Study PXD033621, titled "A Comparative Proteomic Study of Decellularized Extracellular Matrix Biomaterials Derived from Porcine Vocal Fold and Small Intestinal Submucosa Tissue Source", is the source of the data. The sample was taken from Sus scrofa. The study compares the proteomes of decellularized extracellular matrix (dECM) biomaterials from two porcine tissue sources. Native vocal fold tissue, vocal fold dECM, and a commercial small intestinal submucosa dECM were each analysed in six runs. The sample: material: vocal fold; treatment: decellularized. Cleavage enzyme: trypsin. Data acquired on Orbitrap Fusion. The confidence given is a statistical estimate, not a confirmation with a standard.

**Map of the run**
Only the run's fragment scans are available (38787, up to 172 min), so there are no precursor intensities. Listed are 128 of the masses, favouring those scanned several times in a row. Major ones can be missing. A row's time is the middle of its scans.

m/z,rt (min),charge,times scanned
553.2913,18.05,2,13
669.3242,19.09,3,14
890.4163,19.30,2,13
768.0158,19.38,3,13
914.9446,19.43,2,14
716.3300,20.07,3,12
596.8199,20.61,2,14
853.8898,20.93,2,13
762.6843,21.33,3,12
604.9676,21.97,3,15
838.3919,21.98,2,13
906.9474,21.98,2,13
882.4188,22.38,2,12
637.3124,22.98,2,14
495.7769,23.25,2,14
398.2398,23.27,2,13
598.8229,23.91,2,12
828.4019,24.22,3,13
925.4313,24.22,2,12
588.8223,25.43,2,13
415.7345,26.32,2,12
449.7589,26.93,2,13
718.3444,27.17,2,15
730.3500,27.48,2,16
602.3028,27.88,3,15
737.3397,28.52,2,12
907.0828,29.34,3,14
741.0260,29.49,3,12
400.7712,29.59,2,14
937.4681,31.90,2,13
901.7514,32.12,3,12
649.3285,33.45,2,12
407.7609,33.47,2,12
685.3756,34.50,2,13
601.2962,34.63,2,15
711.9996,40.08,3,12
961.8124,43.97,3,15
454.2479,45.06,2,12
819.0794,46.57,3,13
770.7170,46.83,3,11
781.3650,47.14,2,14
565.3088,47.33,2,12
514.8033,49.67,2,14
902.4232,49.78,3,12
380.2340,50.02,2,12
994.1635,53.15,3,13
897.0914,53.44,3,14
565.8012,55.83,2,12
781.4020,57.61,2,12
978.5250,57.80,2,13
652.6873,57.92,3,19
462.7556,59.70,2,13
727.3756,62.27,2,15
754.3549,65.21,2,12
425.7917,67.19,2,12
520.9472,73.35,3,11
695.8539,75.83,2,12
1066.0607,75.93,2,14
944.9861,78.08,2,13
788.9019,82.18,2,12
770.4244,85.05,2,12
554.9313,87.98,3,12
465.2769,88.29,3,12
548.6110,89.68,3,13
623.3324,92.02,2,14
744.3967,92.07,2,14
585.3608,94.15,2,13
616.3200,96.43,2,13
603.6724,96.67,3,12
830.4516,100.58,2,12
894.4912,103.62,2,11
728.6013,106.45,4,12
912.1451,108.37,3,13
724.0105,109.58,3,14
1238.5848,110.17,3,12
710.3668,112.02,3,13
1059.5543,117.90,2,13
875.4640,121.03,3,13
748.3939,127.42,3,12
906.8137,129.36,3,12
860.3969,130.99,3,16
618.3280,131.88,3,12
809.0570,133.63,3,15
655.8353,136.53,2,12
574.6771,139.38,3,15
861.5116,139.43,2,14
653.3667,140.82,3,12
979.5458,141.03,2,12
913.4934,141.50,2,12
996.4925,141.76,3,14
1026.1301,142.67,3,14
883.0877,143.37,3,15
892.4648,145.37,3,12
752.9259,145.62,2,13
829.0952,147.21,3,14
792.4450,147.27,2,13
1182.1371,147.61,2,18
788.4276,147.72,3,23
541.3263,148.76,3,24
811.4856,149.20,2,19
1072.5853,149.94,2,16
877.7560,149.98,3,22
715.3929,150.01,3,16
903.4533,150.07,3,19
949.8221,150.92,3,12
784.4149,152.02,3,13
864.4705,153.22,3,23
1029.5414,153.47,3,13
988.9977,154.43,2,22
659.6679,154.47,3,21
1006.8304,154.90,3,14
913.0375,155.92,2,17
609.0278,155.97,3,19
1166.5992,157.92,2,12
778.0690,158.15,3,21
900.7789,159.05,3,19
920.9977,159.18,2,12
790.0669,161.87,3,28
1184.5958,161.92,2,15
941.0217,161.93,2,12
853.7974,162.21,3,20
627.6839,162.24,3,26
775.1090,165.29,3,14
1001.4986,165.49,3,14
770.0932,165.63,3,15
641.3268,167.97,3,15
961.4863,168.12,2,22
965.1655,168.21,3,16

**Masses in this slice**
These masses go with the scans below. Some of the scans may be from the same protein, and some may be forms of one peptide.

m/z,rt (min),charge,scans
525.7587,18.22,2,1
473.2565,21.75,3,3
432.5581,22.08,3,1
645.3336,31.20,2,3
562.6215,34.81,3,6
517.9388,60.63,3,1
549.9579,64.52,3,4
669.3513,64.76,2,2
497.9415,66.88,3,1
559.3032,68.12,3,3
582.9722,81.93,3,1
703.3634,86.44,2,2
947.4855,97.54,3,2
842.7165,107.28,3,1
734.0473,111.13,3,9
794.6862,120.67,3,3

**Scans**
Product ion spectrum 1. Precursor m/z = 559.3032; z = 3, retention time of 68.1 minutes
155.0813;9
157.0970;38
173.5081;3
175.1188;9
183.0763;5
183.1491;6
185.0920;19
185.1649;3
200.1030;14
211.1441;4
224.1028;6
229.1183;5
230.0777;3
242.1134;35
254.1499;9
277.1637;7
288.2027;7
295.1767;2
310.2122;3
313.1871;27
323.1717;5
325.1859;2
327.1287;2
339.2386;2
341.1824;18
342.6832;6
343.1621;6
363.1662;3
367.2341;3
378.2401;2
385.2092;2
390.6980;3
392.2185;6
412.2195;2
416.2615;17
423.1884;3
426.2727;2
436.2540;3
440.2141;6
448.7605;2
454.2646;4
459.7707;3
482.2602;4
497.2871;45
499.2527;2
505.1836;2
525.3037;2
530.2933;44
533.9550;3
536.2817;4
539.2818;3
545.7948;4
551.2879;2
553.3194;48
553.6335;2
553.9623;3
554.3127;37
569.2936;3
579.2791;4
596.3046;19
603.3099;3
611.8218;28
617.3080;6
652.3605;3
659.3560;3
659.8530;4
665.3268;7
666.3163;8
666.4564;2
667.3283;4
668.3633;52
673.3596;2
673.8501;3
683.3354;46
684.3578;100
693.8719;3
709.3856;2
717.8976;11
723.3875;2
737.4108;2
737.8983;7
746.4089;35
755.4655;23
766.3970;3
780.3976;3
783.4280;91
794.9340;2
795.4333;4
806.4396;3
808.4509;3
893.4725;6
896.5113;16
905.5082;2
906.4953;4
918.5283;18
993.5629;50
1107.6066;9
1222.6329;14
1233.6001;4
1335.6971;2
Fragment matches: 155.0813 is internal-PG, 157.0970 is a2, 175.1188 is y1, 183.1491 is internal-PL-CO, 185.0920 is b2, 211.1441 is internal-PL, 224.1028 is b3-H2O, 229.1183 is internal-ID, 230.0777 is internal-DN, 242.1134 is b3, 254.1499 is internal-PGV, 277.1637 is y4 2+, 288.2027 is y2, 310.2122 is internal-PLV, 313.1871 is a4, 323.1717 is b4-H2O, 325.1859 is internal-NPL, 327.1287 is internal-DNP, 341.1824 is b4, 342.6832 is y5 2+, 343.1621 is internal-IDN, 367.2341 is internal-PGVI, 385.2092 is internal-GVID, 392.2185 is y6 2+, 416.2615 is y3, 426.2727 is a5, 436.2540 is b5-H2O, 440.2141 is internal-IDNP, 448.7605 is y7 2+, 454.2646 is b5, 482.2602 is internal-PGVID, 497.2871 is y8 2+, 530.2933 is y14 3+, 545.7948 is y9-NH3 2+, 551.2879 is b6-H2O, 553.3194 is y4, 554.3127 is y9 2+, 569.2936 is b6, 596.3046 is internal-PGVIDN, 603.3099 is y10-NH3 2+, 611.8218 is y10 2+, 659.3560 is y11-H2O 2+, 659.8530 is y11-NH3 2+, 665.3268 is b7-H2O, 667.3283 is y5-NH3, 668.3633 is y11 2+, 683.3354 is b7, 684.3578 is y5, 709.3856 is y12-NH3 2+, 717.8976 is y12 2+, 737.8983 is y13-NH3 2+, 746.4089 is y13 2+, 766.3970 is y6-NH3, 783.4280 is y6, 794.9340 is y14 2+, 795.4333 is y14 2+ 13C, 893.4725 is b9, 896.5113 is y7, 993.5629 is y8, 1107.6066 is y9, 1222.6329 is y10
Interpretation: SPGVIDNPLVMHQLR
Reliability: 99%
Other candidates: nothing close
Protein: Myosin-7 (MYH7, P79293)

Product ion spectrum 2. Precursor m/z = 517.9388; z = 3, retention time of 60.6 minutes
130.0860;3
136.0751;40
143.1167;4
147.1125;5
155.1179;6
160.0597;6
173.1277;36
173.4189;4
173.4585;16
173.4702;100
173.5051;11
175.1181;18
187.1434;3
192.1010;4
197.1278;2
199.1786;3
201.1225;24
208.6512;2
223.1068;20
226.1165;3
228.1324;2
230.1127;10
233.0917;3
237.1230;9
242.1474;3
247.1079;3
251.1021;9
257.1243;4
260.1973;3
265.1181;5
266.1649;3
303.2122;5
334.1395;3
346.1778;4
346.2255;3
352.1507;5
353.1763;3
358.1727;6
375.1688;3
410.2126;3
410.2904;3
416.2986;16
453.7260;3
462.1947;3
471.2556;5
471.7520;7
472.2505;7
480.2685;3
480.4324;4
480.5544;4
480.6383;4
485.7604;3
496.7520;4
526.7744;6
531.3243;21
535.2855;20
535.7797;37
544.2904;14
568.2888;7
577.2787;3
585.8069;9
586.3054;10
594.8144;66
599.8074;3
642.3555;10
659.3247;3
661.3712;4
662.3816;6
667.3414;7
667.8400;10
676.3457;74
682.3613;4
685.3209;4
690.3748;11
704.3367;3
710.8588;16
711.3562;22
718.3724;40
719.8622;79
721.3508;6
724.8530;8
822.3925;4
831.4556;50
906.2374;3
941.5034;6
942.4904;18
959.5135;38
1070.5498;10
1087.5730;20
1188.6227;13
Fragment matches: nothing assigned
Interpretation: no confident match

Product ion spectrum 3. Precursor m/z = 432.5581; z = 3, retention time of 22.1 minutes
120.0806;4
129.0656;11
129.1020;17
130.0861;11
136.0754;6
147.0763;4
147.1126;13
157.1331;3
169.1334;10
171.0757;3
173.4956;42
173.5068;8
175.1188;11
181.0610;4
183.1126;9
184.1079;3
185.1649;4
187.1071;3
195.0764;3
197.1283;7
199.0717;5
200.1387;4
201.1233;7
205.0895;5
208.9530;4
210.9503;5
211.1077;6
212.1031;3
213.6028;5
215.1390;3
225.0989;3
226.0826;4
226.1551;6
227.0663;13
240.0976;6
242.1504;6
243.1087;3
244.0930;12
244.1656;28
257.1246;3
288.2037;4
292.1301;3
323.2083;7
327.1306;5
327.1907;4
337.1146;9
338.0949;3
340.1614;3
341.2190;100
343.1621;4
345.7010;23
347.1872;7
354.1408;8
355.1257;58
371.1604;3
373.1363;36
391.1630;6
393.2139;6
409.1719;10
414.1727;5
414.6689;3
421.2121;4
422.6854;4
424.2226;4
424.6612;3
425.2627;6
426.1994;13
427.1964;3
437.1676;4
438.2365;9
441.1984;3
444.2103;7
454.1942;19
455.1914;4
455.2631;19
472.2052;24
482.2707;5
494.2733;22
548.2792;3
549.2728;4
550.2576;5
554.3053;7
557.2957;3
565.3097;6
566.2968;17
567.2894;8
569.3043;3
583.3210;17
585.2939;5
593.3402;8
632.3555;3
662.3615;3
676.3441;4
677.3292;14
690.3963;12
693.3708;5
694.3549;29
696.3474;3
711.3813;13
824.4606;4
Fragment matches: 129.1020 is y1-H2O, 130.0861 is y1-NH3, 147.1126 is y1, 184.1079 is internal-NP-CO, 212.1031 is internal-NP, 226.1551 is y2-H2O, 227.0663 is b2-H2O, 242.1504 is internal-LQ, 243.1087 is internal-QN, 244.0930 is internal-DQ, 244.1656 is y2, 257.1246 is internal-QQ, 323.2083 is y3-H2O, 340.1614 is internal-QNP, 341.2190 is y3, 343.1621 is internal-DQV, 355.1257 is b3-H2O, 373.1363 is b3, 438.2365 is y4-NH3, 444.2103 is a4, 454.1942 is b4-H2O, 455.2631 is y4, 472.2052 is b4, 557.2957 is a5, 566.2968 is y5-NH3, 583.3210 is y5, 585.2939 is b5, 694.3549 is y6-NH3, 711.3813 is y6, 824.4606 is y7
Interpretation: EDQVLQQNPPK
Reliability: 99%
Other candidates: nothing close
Protein: Myosin-7 (MYH7, P79293)

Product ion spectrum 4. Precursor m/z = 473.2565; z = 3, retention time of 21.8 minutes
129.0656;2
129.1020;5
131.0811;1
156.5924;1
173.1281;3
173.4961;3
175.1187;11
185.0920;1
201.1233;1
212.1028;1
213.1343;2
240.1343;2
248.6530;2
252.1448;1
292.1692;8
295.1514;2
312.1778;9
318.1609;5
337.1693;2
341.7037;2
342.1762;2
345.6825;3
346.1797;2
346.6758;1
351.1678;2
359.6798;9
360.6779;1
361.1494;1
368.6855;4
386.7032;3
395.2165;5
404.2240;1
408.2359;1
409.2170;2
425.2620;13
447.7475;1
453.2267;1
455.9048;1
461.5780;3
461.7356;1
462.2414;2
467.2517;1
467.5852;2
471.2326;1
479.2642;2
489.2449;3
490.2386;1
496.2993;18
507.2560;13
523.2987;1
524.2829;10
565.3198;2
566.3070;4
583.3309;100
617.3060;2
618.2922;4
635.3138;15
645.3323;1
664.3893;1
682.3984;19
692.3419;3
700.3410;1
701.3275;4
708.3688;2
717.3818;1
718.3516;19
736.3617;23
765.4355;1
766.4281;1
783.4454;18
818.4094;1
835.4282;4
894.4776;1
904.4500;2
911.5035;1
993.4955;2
Fragment matches: 156.5924 is y2 2+, 173.1281 is internal-TV-CO, 175.1187 is y1, 201.1233 is internal-TV, 213.1343 is y3 2+, 248.6530 is y4 2+, 292.1692 is y5 2+, 295.1514 is y2-NH3, 312.1778 is y2, 318.1609 is b6 2+, 341.7037 is y6 2+, 342.1762 is b4-H2O, 359.6798 is b7-H2O 2+, 368.6855 is b7 2+, 408.2359 is y3-NH3, 409.2170 is b8-H2O 2+, 425.2620 is y3, 447.7475 is y8-NH3 2+, 461.7356 is b9 2+, 467.2517 is p-H2O 3+, 467.5852 is p-NH3 3+, 479.2642 is a5, 489.2449 is b5-H2O, 496.2993 is y4, 507.2560 is b5, 565.3198 is y5-H2O, 566.3070 is y5-NH3, 583.3309 is y5, 617.3060 is b6-H2O, 618.2922 is b6-NH3, 635.3138 is b6, 645.3323 is y12 2+, 664.3893 is y6-H2O, 682.3984 is y6, 708.3688 is a7, 718.3516 is b7-H2O, 736.3617 is b7, 765.4355 is y7-H2O, 783.4454 is y7, 818.4094 is b8-NH3, 835.4282 is b8, 894.4776 is y8-NH3, 904.4500 is b9-H2O, 911.5035 is y8, 993.4955 is b10
Interpretation: KGSSFQTVSALHR
Reliability: 99%
Other candidates: nothing close
Protein: Myosin-7 (MYH7, P79293)

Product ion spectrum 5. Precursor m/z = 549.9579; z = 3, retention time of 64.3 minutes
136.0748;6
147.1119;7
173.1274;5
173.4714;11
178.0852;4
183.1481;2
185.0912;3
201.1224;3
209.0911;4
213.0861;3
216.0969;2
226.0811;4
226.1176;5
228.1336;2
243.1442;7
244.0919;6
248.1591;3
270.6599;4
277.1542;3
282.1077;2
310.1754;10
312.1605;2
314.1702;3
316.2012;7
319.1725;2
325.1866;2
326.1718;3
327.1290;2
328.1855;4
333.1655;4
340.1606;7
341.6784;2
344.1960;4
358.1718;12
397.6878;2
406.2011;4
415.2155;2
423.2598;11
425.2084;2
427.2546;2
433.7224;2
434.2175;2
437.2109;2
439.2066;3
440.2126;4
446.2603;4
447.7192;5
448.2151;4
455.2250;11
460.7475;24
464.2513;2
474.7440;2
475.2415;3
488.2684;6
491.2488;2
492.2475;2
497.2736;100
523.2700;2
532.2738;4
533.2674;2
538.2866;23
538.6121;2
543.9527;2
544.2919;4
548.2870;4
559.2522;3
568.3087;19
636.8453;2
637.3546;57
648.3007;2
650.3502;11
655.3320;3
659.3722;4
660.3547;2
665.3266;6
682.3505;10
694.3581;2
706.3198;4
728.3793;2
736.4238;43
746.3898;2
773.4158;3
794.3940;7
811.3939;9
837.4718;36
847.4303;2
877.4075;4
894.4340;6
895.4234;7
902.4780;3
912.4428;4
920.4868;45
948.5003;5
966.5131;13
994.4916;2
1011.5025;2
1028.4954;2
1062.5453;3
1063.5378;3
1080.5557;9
Fragment matches: 136.0748 is immonium Y, 147.1119 is y1, 173.1274 is internal-TV-CO, 185.0912 is internal-DP-CO, 201.1224 is internal-TV, 213.0861 is internal-DP, 216.0969 is internal-NE-CO, 226.0811 is internal-NE-H2O, 226.1176 is b2-NH3, 228.1336 is internal-LN, 243.1442 is b2, 244.0919 is internal-NE, 277.1542 is internal-LY, 310.1754 is y2, 314.1702 is internal-VVD, 325.1866 is internal-PLN, 326.1718 is internal-DPL, 328.1855 is internal-VDL, 333.1655 is b6-NH3 2+, 340.1606 is b3-H2O, 341.6784 is b6 2+, 358.1718 is b3, 397.6878 is b7-NH3 2+, 406.2011 is b7 2+, 415.2155 is internal-TVVD, 423.2598 is y3, 427.2546 is internal-VVDL, 437.2109 is b4-H2O, 440.2126 is internal-DPLN, 447.7192 is b8-H2O 2+, 448.2151 is b8-NH3 2+, 455.2250 is b4, 491.2488 is internal-VDLY, 532.2738 is y9-NH3 2+, 538.2866 is y4, 543.9527 is p-H2O 3+, 568.3087 is b5, 636.8453 is y11-H2O 2+, 637.3546 is y5, 665.3266 is b6-NH3, 682.3505 is b6, 694.3581 is y12-H2O 2+, 736.4238 is y6, 811.3939 is b7, 837.4718 is y7, 894.4340 is b8-H2O, 912.4428 is b8, 948.5003 is y8-H2O, 966.5131 is y8, 994.4916 is b9-NH3, 1011.5025 is b9, 1062.5453 is y9-H2O, 1063.5378 is y9-NH3, 1080.5557 is y9
Interpretation: NKDPLNETVVDLYK
Reliability: 99%
Other candidates: nothing close
Protein: Myosin-7 (MYH7, P79293)

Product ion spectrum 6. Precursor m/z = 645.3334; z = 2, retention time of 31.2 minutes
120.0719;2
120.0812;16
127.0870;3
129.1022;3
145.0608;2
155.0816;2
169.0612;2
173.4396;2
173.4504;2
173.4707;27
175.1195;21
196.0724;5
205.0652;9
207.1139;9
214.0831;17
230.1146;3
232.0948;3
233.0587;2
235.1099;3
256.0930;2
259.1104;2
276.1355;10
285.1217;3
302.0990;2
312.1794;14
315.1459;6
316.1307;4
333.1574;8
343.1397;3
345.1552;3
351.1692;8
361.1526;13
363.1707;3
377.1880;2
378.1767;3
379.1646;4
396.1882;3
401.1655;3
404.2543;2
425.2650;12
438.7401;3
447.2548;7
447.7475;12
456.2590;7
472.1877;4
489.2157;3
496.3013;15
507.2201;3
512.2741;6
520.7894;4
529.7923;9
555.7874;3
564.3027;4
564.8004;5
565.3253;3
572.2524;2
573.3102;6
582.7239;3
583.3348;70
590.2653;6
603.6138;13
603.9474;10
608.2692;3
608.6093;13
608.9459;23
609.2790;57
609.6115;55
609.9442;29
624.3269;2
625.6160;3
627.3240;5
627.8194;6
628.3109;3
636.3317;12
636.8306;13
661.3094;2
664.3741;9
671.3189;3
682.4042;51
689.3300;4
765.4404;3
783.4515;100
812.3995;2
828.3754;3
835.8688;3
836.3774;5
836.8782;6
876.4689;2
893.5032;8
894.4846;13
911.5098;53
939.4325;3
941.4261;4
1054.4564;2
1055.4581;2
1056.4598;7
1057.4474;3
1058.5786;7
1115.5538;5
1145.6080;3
Against scan 4, this peptide measures about 128.10 Da lighter. The peaks in common include scan 4's y1, y2, y3, y4, y5, y6, y7 and y8. Shifted by that mass: that scan's b5 to 379.1646 (b4 here), b6 to 507.2201 (b5 here), b7 to 608.2692 (b6 here).
Fragment matches: 120.0812 is immonium F, 145.0608 is b2, 175.1195 is y1, 207.1139 is internal-SF-CO, 214.0831 is b3-H2O, 230.1146 is internal-QT, 232.0948 is b3, 235.1099 is internal-SF, 276.1355 is internal-FQ, 312.1794 is y2, 345.1552 is internal-SFQ-H2O, 351.1692 is a4, 361.1526 is b4-H2O, 363.1707 is internal-SFQ, 379.1646 is b4, 425.2650 is y3, 447.2548 is y8-H2O 2+, 447.7475 is y8-NH3 2+, 456.2590 is y8 2+, 489.2157 is b5-H2O, 496.3013 is y4, 507.2201 is b5, 520.7894 is y9-H2O 2+, 529.7923 is y9 2+, 564.3027 is y10-H2O 2+, 564.8004 is y10-NH3 2+, 565.3253 is y5-H2O, 573.3102 is y10 2+, 583.3348 is y5, 590.2653 is b6-H2O, 608.2692 is b6, 636.3317 is p-H2O 2+, 636.8306 is p-NH3 2+, 682.4042 is y6, 689.3300 is b7-H2O, 765.4404 is y7-H2O, 783.4515 is y7, 893.5032 is y8-H2O, 894.4846 is y8-NH3, 911.5098 is y8, 1058.5786 is y9, 1115.5538 is b11, 1145.6080 is y10
Interpretation: GSSFQTVSALHR
Reliability: 99%
Other candidates: nothing close
Protein: Myosin-7 (MYH7, P79293)

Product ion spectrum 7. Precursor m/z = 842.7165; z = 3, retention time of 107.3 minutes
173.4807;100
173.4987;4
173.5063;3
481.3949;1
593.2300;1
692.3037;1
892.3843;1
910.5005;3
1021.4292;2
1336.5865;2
Fragment matches: 593.2300 is y4, 692.3037 is y5, 892.3843 is y7, 1021.4292 is y8, 1336.5865 is y11
Interpretation: KM(+15.99)ESDLTQLQSEVEEAVQEC(+58.01)R
Reliability: 90%
Other candidates: nothing close
Protein: a variant or close relative of Myosin-7 (MYH7, P79293)

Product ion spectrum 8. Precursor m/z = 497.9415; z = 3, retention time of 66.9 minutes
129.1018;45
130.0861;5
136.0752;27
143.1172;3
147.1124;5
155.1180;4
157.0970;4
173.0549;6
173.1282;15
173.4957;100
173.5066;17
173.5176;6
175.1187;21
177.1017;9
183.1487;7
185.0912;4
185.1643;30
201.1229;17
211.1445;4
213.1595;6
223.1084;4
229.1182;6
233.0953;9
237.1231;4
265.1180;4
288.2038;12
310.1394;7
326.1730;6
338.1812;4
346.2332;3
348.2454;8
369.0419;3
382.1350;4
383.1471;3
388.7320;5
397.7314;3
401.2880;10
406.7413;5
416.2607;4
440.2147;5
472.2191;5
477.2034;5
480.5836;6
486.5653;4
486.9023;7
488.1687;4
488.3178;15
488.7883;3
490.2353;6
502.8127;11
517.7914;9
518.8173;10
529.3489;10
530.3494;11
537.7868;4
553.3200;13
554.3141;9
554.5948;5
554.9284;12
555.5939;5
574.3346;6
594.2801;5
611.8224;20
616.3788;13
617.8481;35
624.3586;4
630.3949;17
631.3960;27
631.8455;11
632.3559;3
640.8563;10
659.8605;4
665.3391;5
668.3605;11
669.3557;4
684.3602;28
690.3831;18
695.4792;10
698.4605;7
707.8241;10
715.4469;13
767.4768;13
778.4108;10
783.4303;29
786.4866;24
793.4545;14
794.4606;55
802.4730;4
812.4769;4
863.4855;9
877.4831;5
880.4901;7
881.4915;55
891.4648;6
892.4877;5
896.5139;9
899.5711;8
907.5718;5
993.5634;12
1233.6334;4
Against scan 1, this peptide measures about 184.09 Da lighter. Shared peaks include scan 1's y4, y5, y6, y7, y8, y9 2+, y10 2+ and y11 2+. Moved by the same mass: scan 1's b4 to 157.0970 (b2 here).
Fragment matches: 129.1018 is a2, 157.0970 is b2, 175.1187 is y1, 288.2038 is y2, 416.2607 is y3, 553.3200 is y4, 554.3141 is y9 2+, 611.8224 is y10 2+, 668.3605 is y11 2+, 684.3602 is y5, 783.4303 is y6, 896.5139 is y7, 993.5634 is y8
Interpretation: GVIDNPLVMHQLR
Reliability: 99%
Other candidates: nothing close
Protein: Myosin-7 (MYH7, P79293)

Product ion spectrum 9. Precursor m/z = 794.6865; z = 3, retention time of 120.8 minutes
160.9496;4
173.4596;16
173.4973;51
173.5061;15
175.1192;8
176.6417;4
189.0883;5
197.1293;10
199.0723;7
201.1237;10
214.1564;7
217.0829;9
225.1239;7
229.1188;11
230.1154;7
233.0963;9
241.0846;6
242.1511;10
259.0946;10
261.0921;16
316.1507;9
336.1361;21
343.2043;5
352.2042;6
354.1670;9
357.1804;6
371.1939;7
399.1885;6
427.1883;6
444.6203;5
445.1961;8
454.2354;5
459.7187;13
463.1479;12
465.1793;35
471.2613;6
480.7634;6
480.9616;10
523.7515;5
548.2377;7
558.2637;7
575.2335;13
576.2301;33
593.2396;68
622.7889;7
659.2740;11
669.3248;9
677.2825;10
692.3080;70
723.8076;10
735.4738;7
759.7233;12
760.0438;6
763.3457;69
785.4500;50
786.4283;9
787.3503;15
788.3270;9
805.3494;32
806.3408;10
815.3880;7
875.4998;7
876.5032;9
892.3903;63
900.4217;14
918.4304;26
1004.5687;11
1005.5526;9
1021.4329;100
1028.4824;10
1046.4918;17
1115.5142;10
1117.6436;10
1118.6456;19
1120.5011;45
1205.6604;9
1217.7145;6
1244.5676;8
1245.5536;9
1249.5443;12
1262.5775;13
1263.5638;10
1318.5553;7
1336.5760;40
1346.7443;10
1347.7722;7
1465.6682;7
Compared with scan 7, the neutral mass is about 144.09 Da lighter. Shared peaks include scan 7's y4, y5, y7, y8 and y11.
Fragment matches: 175.1192 is y1, 189.0883 is internal-ES-CO, 199.0723 is internal-ES-H2O, 201.1237 is internal-DL-CO, 214.1564 is internal-QL-CO, 217.0829 is internal-ES, 229.1188 is internal-DL, 230.1154 is internal-TQ, 233.0963 is y3 2+, 241.0846 is internal-EE-H2O, 242.1511 is internal-QL, 259.0946 is internal-EE, 261.0921 is b2, 316.1507 is internal-SDL, 336.1361 is y2, 357.1804 is internal-VQE, 445.1961 is internal-ESDL, 463.1479 is b4, 465.1793 is y3, 471.2613 is internal-TQLQ, 575.2335 is y4-H2O, 593.2396 is y4, 659.2740 is b6-H2O, 677.2825 is b6, 692.3080 is y5, 763.3457 is y6, 805.3494 is b7, 892.3903 is y7, 900.4217 is b8-H2O, 918.4304 is b8, 1021.4329 is y8, 1028.4824 is b9-H2O, 1046.4918 is b9, 1115.5142 is b10-H2O, 1120.5011 is y9, 1249.5443 is y10, 1318.5553 is y11-H2O, 1336.5760 is y11
Interpretation: MESDLTQLQSEVEEAVQEC(+58.01)R
Reliability: 99%
Other candidates: nothing close
Protein: a variant or close relative of Myosin-7 (MYH7, P79293)

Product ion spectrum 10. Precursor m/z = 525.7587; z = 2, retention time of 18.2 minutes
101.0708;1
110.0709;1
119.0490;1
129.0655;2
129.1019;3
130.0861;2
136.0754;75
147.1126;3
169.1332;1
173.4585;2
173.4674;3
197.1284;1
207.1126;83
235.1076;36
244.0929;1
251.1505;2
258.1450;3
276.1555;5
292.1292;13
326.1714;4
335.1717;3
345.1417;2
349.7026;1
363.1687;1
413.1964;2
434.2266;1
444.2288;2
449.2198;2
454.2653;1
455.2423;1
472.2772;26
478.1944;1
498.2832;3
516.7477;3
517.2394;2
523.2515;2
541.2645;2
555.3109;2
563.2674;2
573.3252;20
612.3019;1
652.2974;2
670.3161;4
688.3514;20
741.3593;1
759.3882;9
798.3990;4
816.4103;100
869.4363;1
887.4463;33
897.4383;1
Fragment matches: 101.0708 is internal-AG-CO, 129.0655 is internal-AG, 129.1019 is y1-H2O, 130.0861 is y1-NH3, 136.0754 is immonium Y, 147.1126 is y1, 169.1332 is internal-PV-CO, 197.1284 is internal-PV, 207.1126 is a2, 235.1076 is b2, 244.0929 is internal-GAD, 258.1450 is y2-H2O, 276.1555 is y2, 292.1292 is b3, 326.1714 is internal-PVE, 335.1717 is a4, 345.1417 is internal-GADT, 363.1687 is b4, 444.2288 is y9 2+, 454.2653 is y4-H2O, 472.2772 is y4, 478.1944 is b5, 555.3109 is y5-H2O, 573.3252 is y5, 688.3514 is y6, 759.3882 is y7, 798.3990 is y8-H2O, 816.4103 is y8, 869.4363 is y9-H2O, 887.4463 is y9
Interpretation: YAGADTPVEK
Reliability: 99%
Other candidates: nothing close
Protein: Myosin-7 (MYH7, P79293)

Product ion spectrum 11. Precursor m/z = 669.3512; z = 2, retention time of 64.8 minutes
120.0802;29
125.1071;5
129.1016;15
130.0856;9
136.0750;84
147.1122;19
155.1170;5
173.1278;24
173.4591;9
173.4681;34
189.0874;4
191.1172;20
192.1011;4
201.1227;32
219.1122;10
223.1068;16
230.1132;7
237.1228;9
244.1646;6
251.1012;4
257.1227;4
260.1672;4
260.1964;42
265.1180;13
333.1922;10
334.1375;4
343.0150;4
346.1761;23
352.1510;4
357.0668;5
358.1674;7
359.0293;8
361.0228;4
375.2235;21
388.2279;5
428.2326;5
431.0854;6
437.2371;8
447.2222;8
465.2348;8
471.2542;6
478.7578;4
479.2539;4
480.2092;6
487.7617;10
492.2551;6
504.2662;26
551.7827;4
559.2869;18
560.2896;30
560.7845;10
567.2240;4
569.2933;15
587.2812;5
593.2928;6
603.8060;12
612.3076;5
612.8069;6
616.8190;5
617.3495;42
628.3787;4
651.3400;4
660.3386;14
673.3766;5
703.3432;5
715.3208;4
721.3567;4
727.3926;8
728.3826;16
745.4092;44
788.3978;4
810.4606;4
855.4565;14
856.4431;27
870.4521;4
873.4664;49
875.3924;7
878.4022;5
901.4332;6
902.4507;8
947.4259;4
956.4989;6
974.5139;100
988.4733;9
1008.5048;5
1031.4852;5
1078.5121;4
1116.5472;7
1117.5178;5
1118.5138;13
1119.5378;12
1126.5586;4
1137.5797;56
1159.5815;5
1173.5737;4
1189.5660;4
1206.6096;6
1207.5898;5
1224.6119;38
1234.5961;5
Fragment matches: 129.1016 is y1-H2O, 130.0856 is y1-NH3, 136.0750 is immonium Y, 147.1122 is y1, 173.1278 is a2, 201.1227 is b2, 223.1068 is internal-SY-CO, 230.1132 is internal-TQ, 237.1228 is internal-YT-CO, 251.1012 is internal-SY, 257.1227 is internal-QQ, 260.1964 is y2, 265.1180 is internal-YT, 334.1375 is internal-SYT-H2O, 346.1761 is b3-H2O, 352.1510 is internal-SYT, 375.2235 is y3, 428.2326 is y7-H2O 2+, 437.2371 is y7 2+, 447.2222 is b4-H2O, 465.2348 is b4, 471.2542 is internal-TQQL, 478.7578 is y8-H2O 2+, 480.2092 is internal-SYTQ, 487.7617 is y8 2+, 504.2662 is y4, 560.2896 is y9-H2O 2+, 560.7845 is y9-NH3 2+, 569.2933 is y9 2+, 593.2928 is b5, 603.8060 is y10-H2O 2+, 612.8069 is y10 2+, 617.3495 is y5, 703.3432 is b6-H2O, 721.3567 is b6, 727.3926 is y6-H2O, 728.3826 is y6-NH3, 745.4092 is y6, 855.4565 is y7-H2O, 856.4431 is y7-NH3, 873.4664 is y7, 956.4989 is y8-H2O, 974.5139 is y8, 1078.5121 is b9, 1137.5797 is y9, 1173.5737 is b10-H2O, 1206.6096 is y10-H2O, 1207.5898 is y10-NH3, 1224.6119 is y10
Interpretation: LSYTQQLEDLK
Reliability: 99%
Other candidates: nothing close
Protein: a variant or close relative of Myosin-7 (MYH7, P79293)

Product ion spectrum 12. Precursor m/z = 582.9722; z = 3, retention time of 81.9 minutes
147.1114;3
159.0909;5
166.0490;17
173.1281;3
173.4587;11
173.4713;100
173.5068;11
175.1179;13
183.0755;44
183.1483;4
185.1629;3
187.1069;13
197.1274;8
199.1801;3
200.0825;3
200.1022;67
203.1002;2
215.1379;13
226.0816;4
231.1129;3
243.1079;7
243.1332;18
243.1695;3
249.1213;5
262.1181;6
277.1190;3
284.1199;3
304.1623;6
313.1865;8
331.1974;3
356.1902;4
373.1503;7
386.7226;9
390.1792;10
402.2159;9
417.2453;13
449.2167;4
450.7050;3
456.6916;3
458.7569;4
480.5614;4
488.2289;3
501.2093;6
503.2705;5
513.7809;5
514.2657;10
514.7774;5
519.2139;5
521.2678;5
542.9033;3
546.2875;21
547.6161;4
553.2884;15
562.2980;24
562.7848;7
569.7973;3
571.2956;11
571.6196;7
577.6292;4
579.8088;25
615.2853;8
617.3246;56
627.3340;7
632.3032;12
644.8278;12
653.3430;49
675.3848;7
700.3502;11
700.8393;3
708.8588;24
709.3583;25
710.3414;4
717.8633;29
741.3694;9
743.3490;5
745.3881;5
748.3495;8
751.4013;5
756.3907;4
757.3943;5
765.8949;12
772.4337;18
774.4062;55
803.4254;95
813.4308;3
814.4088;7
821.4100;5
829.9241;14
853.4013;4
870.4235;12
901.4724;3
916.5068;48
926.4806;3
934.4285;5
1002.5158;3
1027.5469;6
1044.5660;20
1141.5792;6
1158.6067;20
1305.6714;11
Fragment matches: 175.1179 is y1, 183.0755 is b2-NH3, 200.1022 is b2, 215.1379 is internal-LE-CO, 243.1079 is internal-NQ, 243.1332 is internal-LE, 249.1213 is internal-EF-CO, 262.1181 is internal-FN, 277.1190 is internal-EF, 304.1623 is y2, 313.1865 is b3, 356.1902 is internal-NQI, 390.1792 is internal-FNQ, 402.2159 is y6 2+, 417.2453 is y3, 458.7569 is y7 2+, 513.7809 is y8-H2O 2+, 546.2875 is y4, 579.8088 is y9 2+, 617.3246 is y5, 644.8278 is y10-NH3 2+, 653.3430 is y10 2+, 708.8588 is y11-H2O 2+, 709.3583 is y11-H2O 2+ 13C, 717.8633 is y11 2+, 765.8949 is y12-NH3 2+, 774.4062 is y12 2+, 803.4254 is y6, 829.9241 is y13-NH3 2+, 916.5068 is y7, 1027.5469 is y8-NH3, 1044.5660 is y8, 1141.5792 is y9-NH3, 1158.6067 is y9, 1305.6714 is y10
Interpretation: AQLEFNQIK(+58.01)AEIER
Reliability: 75%
Other candidates: nothing close
Protein: a variant or close relative of Myosin-7 (MYH7, P79293), if the peptide is right

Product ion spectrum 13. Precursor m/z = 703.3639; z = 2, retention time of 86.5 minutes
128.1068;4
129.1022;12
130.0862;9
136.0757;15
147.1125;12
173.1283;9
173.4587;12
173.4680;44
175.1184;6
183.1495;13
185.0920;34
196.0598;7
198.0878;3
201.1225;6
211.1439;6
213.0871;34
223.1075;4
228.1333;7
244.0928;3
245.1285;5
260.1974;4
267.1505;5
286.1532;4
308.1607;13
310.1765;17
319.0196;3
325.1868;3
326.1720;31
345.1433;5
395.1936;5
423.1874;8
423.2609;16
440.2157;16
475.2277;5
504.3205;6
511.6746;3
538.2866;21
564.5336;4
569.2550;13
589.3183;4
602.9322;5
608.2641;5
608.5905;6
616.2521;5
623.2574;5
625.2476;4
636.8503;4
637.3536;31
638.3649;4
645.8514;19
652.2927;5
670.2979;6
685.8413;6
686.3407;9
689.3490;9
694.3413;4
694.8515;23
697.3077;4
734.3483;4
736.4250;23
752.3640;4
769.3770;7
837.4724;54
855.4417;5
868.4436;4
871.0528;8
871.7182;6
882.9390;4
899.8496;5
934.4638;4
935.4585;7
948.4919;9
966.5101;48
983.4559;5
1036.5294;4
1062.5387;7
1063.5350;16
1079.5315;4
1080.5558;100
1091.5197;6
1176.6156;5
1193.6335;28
Compared with scan 5, the neutral mass is about 242.14 Da lighter. Recurring here: that scan's y2, y3, y4, y5, y6, y7, y8 and y9. Moved by the same mass: scan 5's b4 to 213.0871 (b2 here), b5 to 326.1720 (b3 here), b6 to 440.2157 (b4 here), b7 to 569.2550 (b5 here), b8 to 670.2979 (b6 here).
Fragment matches: 129.1022 is y1-H2O, 130.0862 is y1-NH3, 136.0757 is immonium Y, 147.1125 is y1, 173.1283 is internal-TV-CO, 183.1495 is internal-PL-CO, 185.0920 is a2, 201.1225 is internal-TV, 211.1439 is internal-PL, 213.0871 is b2, 228.1333 is internal-LN, 244.0928 is internal-NE, 308.1607 is b3-H2O, 310.1765 is y2, 325.1868 is internal-PLN, 326.1720 is b3, 345.1433 is internal-NET, 423.1874 is b4-NH3, 423.2609 is y3, 440.2157 is b4, 538.2866 is y4, 569.2550 is b5, 636.8503 is y11-H2O 2+, 637.3536 is y5, 645.8514 is y11 2+, 652.2927 is b6-H2O, 670.2979 is b6, 694.8515 is p-NH3 2+, 736.4250 is y6, 769.3770 is b7, 837.4724 is y7, 868.4436 is b8, 948.4919 is y8-H2O, 966.5101 is y8, 983.4559 is b9, 1062.5387 is y9-H2O, 1063.5350 is y9-NH3, 1079.5315 is b10-NH3, 1080.5558 is y9, 1176.6156 is y10-NH3, 1193.6335 is y10
Interpretation: DPLNETVVDLYK
Reliability: 99%
Other candidates: nothing close
Protein: Myosin-7 (MYH7, P79293)

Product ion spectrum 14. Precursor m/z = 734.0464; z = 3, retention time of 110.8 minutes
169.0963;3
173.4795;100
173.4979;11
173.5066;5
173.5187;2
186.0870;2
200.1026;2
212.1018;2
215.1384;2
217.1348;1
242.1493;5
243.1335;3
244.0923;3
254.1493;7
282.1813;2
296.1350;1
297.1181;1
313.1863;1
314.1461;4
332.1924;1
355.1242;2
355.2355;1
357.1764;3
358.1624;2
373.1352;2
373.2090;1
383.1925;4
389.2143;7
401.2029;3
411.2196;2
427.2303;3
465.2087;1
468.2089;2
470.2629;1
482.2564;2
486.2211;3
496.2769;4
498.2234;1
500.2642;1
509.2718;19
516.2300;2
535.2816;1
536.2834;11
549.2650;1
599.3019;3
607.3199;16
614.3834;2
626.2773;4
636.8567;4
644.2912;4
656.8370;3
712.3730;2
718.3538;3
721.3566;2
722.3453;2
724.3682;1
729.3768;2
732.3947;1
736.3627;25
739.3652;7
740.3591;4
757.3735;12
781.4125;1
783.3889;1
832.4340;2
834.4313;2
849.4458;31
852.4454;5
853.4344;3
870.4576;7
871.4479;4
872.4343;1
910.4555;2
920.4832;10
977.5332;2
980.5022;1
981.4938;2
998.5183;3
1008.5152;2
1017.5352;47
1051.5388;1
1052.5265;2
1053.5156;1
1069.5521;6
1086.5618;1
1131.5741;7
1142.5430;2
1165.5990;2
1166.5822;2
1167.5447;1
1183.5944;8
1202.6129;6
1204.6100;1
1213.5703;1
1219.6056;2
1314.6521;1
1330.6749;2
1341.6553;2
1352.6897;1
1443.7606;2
Fragment matches: 169.0963 is internal-PA, 186.0870 is internal-AN, 200.1026 is internal-QA, 212.1018 is internal-NP, 215.1384 is internal-TL, 242.1493 is internal-QI, 243.1335 is internal-LE, 244.0923 is internal-DQ, 254.1493 is b3-H2O, 282.1813 is internal-PAL, 313.1863 is internal-IQA, 314.1461 is internal-QAN, 332.1924 is y3, 355.1242 is internal-EDQ-H2O, 355.2355 is internal-QII, 357.1764 is internal-DQI, 358.1624 is internal-LED, 373.1352 is internal-EDQ, 373.2090 is a4, 383.1925 is b4-H2O, 389.2143 is y4, 401.2029 is b4, 427.2303 is internal-IQAN, 470.2629 is internal-DQII, 486.2211 is internal-LEDQ, 498.2234 is b5-H2O, 500.2642 is y10-H2O 2+, 509.2718 is y10 2+, 516.2300 is b5, 536.2834 is y5, 607.3199 is y6, 626.2773 is b6-H2O, 644.2912 is b6, 656.8370 is y13-H2O 2+, 718.3538 is y7-H2O, 729.3768 is a7, 736.3627 is y7, 739.3652 is b7-H2O, 757.3735 is b7, 849.4458 is y8, 852.4454 is b8-H2O, 853.4344 is b8-NH3, 870.4576 is b8, 920.4832 is y9, 980.5022 is b9-H2O, 981.4938 is b9-NH3, 998.5183 is b9, 1017.5352 is y10, 1051.5388 is b10-H2O, 1052.5265 is b10-NH3, 1069.5521 is b10, 1131.5741 is y11, 1183.5944 is b11, 1202.6129 is y12, 1330.6749 is y13, 1443.7606 is y14
Interpretation: GTLEDQIIQANPALEAFGNAK
Reliability: 99%
Other candidates: nothing close
Protein: Myosin-7 (MYH7, P79293)

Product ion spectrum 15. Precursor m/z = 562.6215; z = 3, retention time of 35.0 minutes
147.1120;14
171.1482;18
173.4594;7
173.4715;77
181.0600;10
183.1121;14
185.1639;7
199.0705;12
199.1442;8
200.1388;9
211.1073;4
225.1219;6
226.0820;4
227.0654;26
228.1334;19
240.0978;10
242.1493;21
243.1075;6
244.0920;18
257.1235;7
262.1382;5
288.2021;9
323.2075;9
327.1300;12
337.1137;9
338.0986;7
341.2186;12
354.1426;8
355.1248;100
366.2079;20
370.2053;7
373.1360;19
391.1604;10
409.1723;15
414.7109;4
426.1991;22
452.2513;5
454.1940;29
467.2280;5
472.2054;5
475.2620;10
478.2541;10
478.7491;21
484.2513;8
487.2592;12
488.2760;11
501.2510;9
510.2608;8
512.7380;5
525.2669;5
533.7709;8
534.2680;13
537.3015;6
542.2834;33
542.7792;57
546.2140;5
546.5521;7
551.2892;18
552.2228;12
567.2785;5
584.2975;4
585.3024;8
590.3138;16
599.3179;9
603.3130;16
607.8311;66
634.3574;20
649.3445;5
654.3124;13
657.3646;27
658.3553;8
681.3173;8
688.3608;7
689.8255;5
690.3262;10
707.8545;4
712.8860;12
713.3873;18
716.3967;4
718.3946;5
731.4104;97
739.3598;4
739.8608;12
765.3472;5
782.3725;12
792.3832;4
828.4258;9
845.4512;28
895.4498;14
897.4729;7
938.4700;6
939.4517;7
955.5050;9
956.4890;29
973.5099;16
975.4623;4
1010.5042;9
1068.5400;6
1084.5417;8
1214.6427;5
Relative to scan 3, this peptide measures about 390.19 Da heavier. The peaks in common include scan 3's b3, b4 and y1. Moved by the same mass: scan 3's y2 to 634.3574 (y5 here), y3 to 731.4104 (y6 here), y4 to 845.4512 (y7 here), y5 to 973.5099 (y8 here), y7 to 1214.6427 (y10 here).
Fragment matches: 147.1120 is y1, 200.1388 is internal-QV-CO, 227.0654 is b2-H2O, 228.1334 is internal-QV, 242.1493 is internal-LQ, 243.1075 is internal-QN, 244.0920 is internal-DQ, 257.1235 is internal-QQ, 262.1382 is y2, 323.2075 is internal-PPK, 341.2186 is internal-QVL, 355.1248 is b3-H2O, 366.2079 is y6 2+, 373.1360 is b3, 414.7109 is y7-NH3 2+, 454.1940 is b4-H2O, 472.2054 is b4, 478.2541 is y8-H2O 2+, 478.7491 is y8-NH3 2+, 484.2513 is internal-LQQN, 487.2592 is y8 2+, 537.3015 is y4, 542.2834 is y9-H2O 2+, 542.7792 is y9-NH3 2+, 551.2892 is y9 2+, 567.2785 is b5-H2O, 585.3024 is internal-PPKFD, 599.3179 is y10-NH3 2+, 607.8311 is y10 2+, 634.3574 is y5, 657.3646 is y11 2+, 712.8860 is y12-NH3 2+, 713.3873 is y12-NH3 2+ 13C, 731.4104 is y6, 828.4258 is y7-NH3, 845.4512 is y7, 955.5050 is y8-H2O, 956.4890 is y8-NH3, 973.5099 is y8, 1084.5417 is y9-NH3, 1214.6427 is y10
Interpretation: EDQVLQQNPPKFDK
Reliability: 99%
Other candidates: nothing close
Protein: Myosin-7 (MYH7, P79293)

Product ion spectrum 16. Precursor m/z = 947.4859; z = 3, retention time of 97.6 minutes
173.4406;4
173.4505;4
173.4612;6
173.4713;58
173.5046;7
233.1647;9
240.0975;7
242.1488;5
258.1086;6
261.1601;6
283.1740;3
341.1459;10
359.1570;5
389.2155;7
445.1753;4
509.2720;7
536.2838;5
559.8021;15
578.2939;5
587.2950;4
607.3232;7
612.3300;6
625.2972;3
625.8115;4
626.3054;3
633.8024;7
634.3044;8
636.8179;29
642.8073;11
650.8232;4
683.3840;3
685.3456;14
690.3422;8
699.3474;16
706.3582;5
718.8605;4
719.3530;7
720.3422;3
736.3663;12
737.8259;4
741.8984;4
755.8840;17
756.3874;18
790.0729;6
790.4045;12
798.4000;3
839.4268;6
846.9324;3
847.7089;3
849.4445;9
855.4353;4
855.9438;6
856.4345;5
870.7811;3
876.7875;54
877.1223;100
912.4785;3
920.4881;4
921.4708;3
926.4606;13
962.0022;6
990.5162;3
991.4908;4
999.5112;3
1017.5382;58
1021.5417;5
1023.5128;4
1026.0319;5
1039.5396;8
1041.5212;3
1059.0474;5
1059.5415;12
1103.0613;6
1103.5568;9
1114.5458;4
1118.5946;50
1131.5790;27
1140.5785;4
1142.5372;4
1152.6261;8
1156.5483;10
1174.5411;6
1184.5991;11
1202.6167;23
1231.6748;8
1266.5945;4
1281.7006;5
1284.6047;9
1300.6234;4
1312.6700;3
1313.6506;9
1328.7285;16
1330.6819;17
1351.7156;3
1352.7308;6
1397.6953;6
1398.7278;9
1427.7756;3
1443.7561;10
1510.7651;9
Relative to scan 14, this peptide measures about 640.32 Da heavier. Shared peaks include that scan's y8, y9, y10, y10 2+, y11, y12, y13 and y14. Moved by the same mass: scan 14's b4 to 1041.5212 (b10 here), b5 to 1156.5483 (b11 here), b6 to 1284.6047 (b12 here), b7 to 1397.6953 (b13 here), b8 to 1510.7651 (b14 here).
Fragment matches: 240.0975 is b2-H2O, 258.1086 is b2, 283.1740 is internal-PGK, 341.1459 is b3-H2O, 359.1570 is b3, 389.2155 is y4, 509.2720 is y10 2+, 536.2838 is y5, 607.3232 is y6, 633.8024 is b12-H2O 2+, 634.3044 is b12-NH3 2+, 642.8073 is b12 2+, 690.3422 is b13-H2O 2+, 699.3474 is b13 2+, 736.3663 is y7, 755.8840 is b14 2+, 756.3874 is b14 2+ 13C, 846.9324 is b16-NH3 2+, 849.4445 is y8, 855.4353 is b16 2+, 855.9438 is b16 2+ 13C, 912.4785 is b9, 920.4881 is y9, 999.5112 is y10-H2O, 1017.5382 is y10, 1021.5417 is y19 2+, 1023.5128 is b10-H2O, 1041.5212 is b10, 1114.5458 is y11-NH3, 1131.5790 is y11, 1156.5483 is b11, 1184.5991 is y12-H2O, 1202.6167 is y12, 1266.5945 is b12-H2O, 1284.6047 is b12, 1312.6700 is y13-H2O, 1313.6506 is y13-NH3, 1330.6819 is y13, 1397.6953 is b13, 1443.7561 is y14, 1510.7651 is b14
Interpretation: EQTPGKGTLEDQIIQANPALEAFGNAK
Reliability: 99%
Other candidates: nothing close
Protein: Myosin-7 (MYH7, P79293)

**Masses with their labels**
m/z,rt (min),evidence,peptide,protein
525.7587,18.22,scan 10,YAGADTPVEK,MYH7
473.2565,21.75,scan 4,KGSSFQTVSALHR,MYH7
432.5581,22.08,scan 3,EDQVLQQNPPK,MYH7
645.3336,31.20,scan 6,GSSFQTVSALHR,MYH7
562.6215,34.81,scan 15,EDQVLQQNPPKFDK,MYH7
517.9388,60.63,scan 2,unassigned,-
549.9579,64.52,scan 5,NKDPLNETVVDLYK,MYH7
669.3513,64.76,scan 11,LSYTQQLEDLK,a variant or close relative of MYH7
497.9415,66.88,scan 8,GVIDNPLVMHQLR,MYH7
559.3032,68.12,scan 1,SPGVIDNPLVMHQLR,MYH7
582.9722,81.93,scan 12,AQLEFNQIK(+58.01)AEIER (uncertain),"a variant or close relative of MYH7, if the peptide is right"
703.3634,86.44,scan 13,DPLNETVVDLYK,MYH7
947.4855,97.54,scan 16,EQTPGKGTLEDQIIQANPALEAFGNAK,MYH7
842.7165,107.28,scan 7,KM(+15.99)ESDLTQLQSEVEEAVQEC(+58.01)R,a variant or close relative of MYH7
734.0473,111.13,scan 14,GTLEDQIIQANPALEAFGNAK,MYH7
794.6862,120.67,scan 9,MESDLTQLQSEVEEAVQEC(+58.01)R,a variant or close relative of MYH7

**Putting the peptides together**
- Scans 1, 3, 4, 5, 6, 7, 8, 9, 10, 11, 13, 14, 15 and 16: 14 peptides of Myosin-7 (MYH7, P79293) or of its close relatives. Scan 12 may belong here too.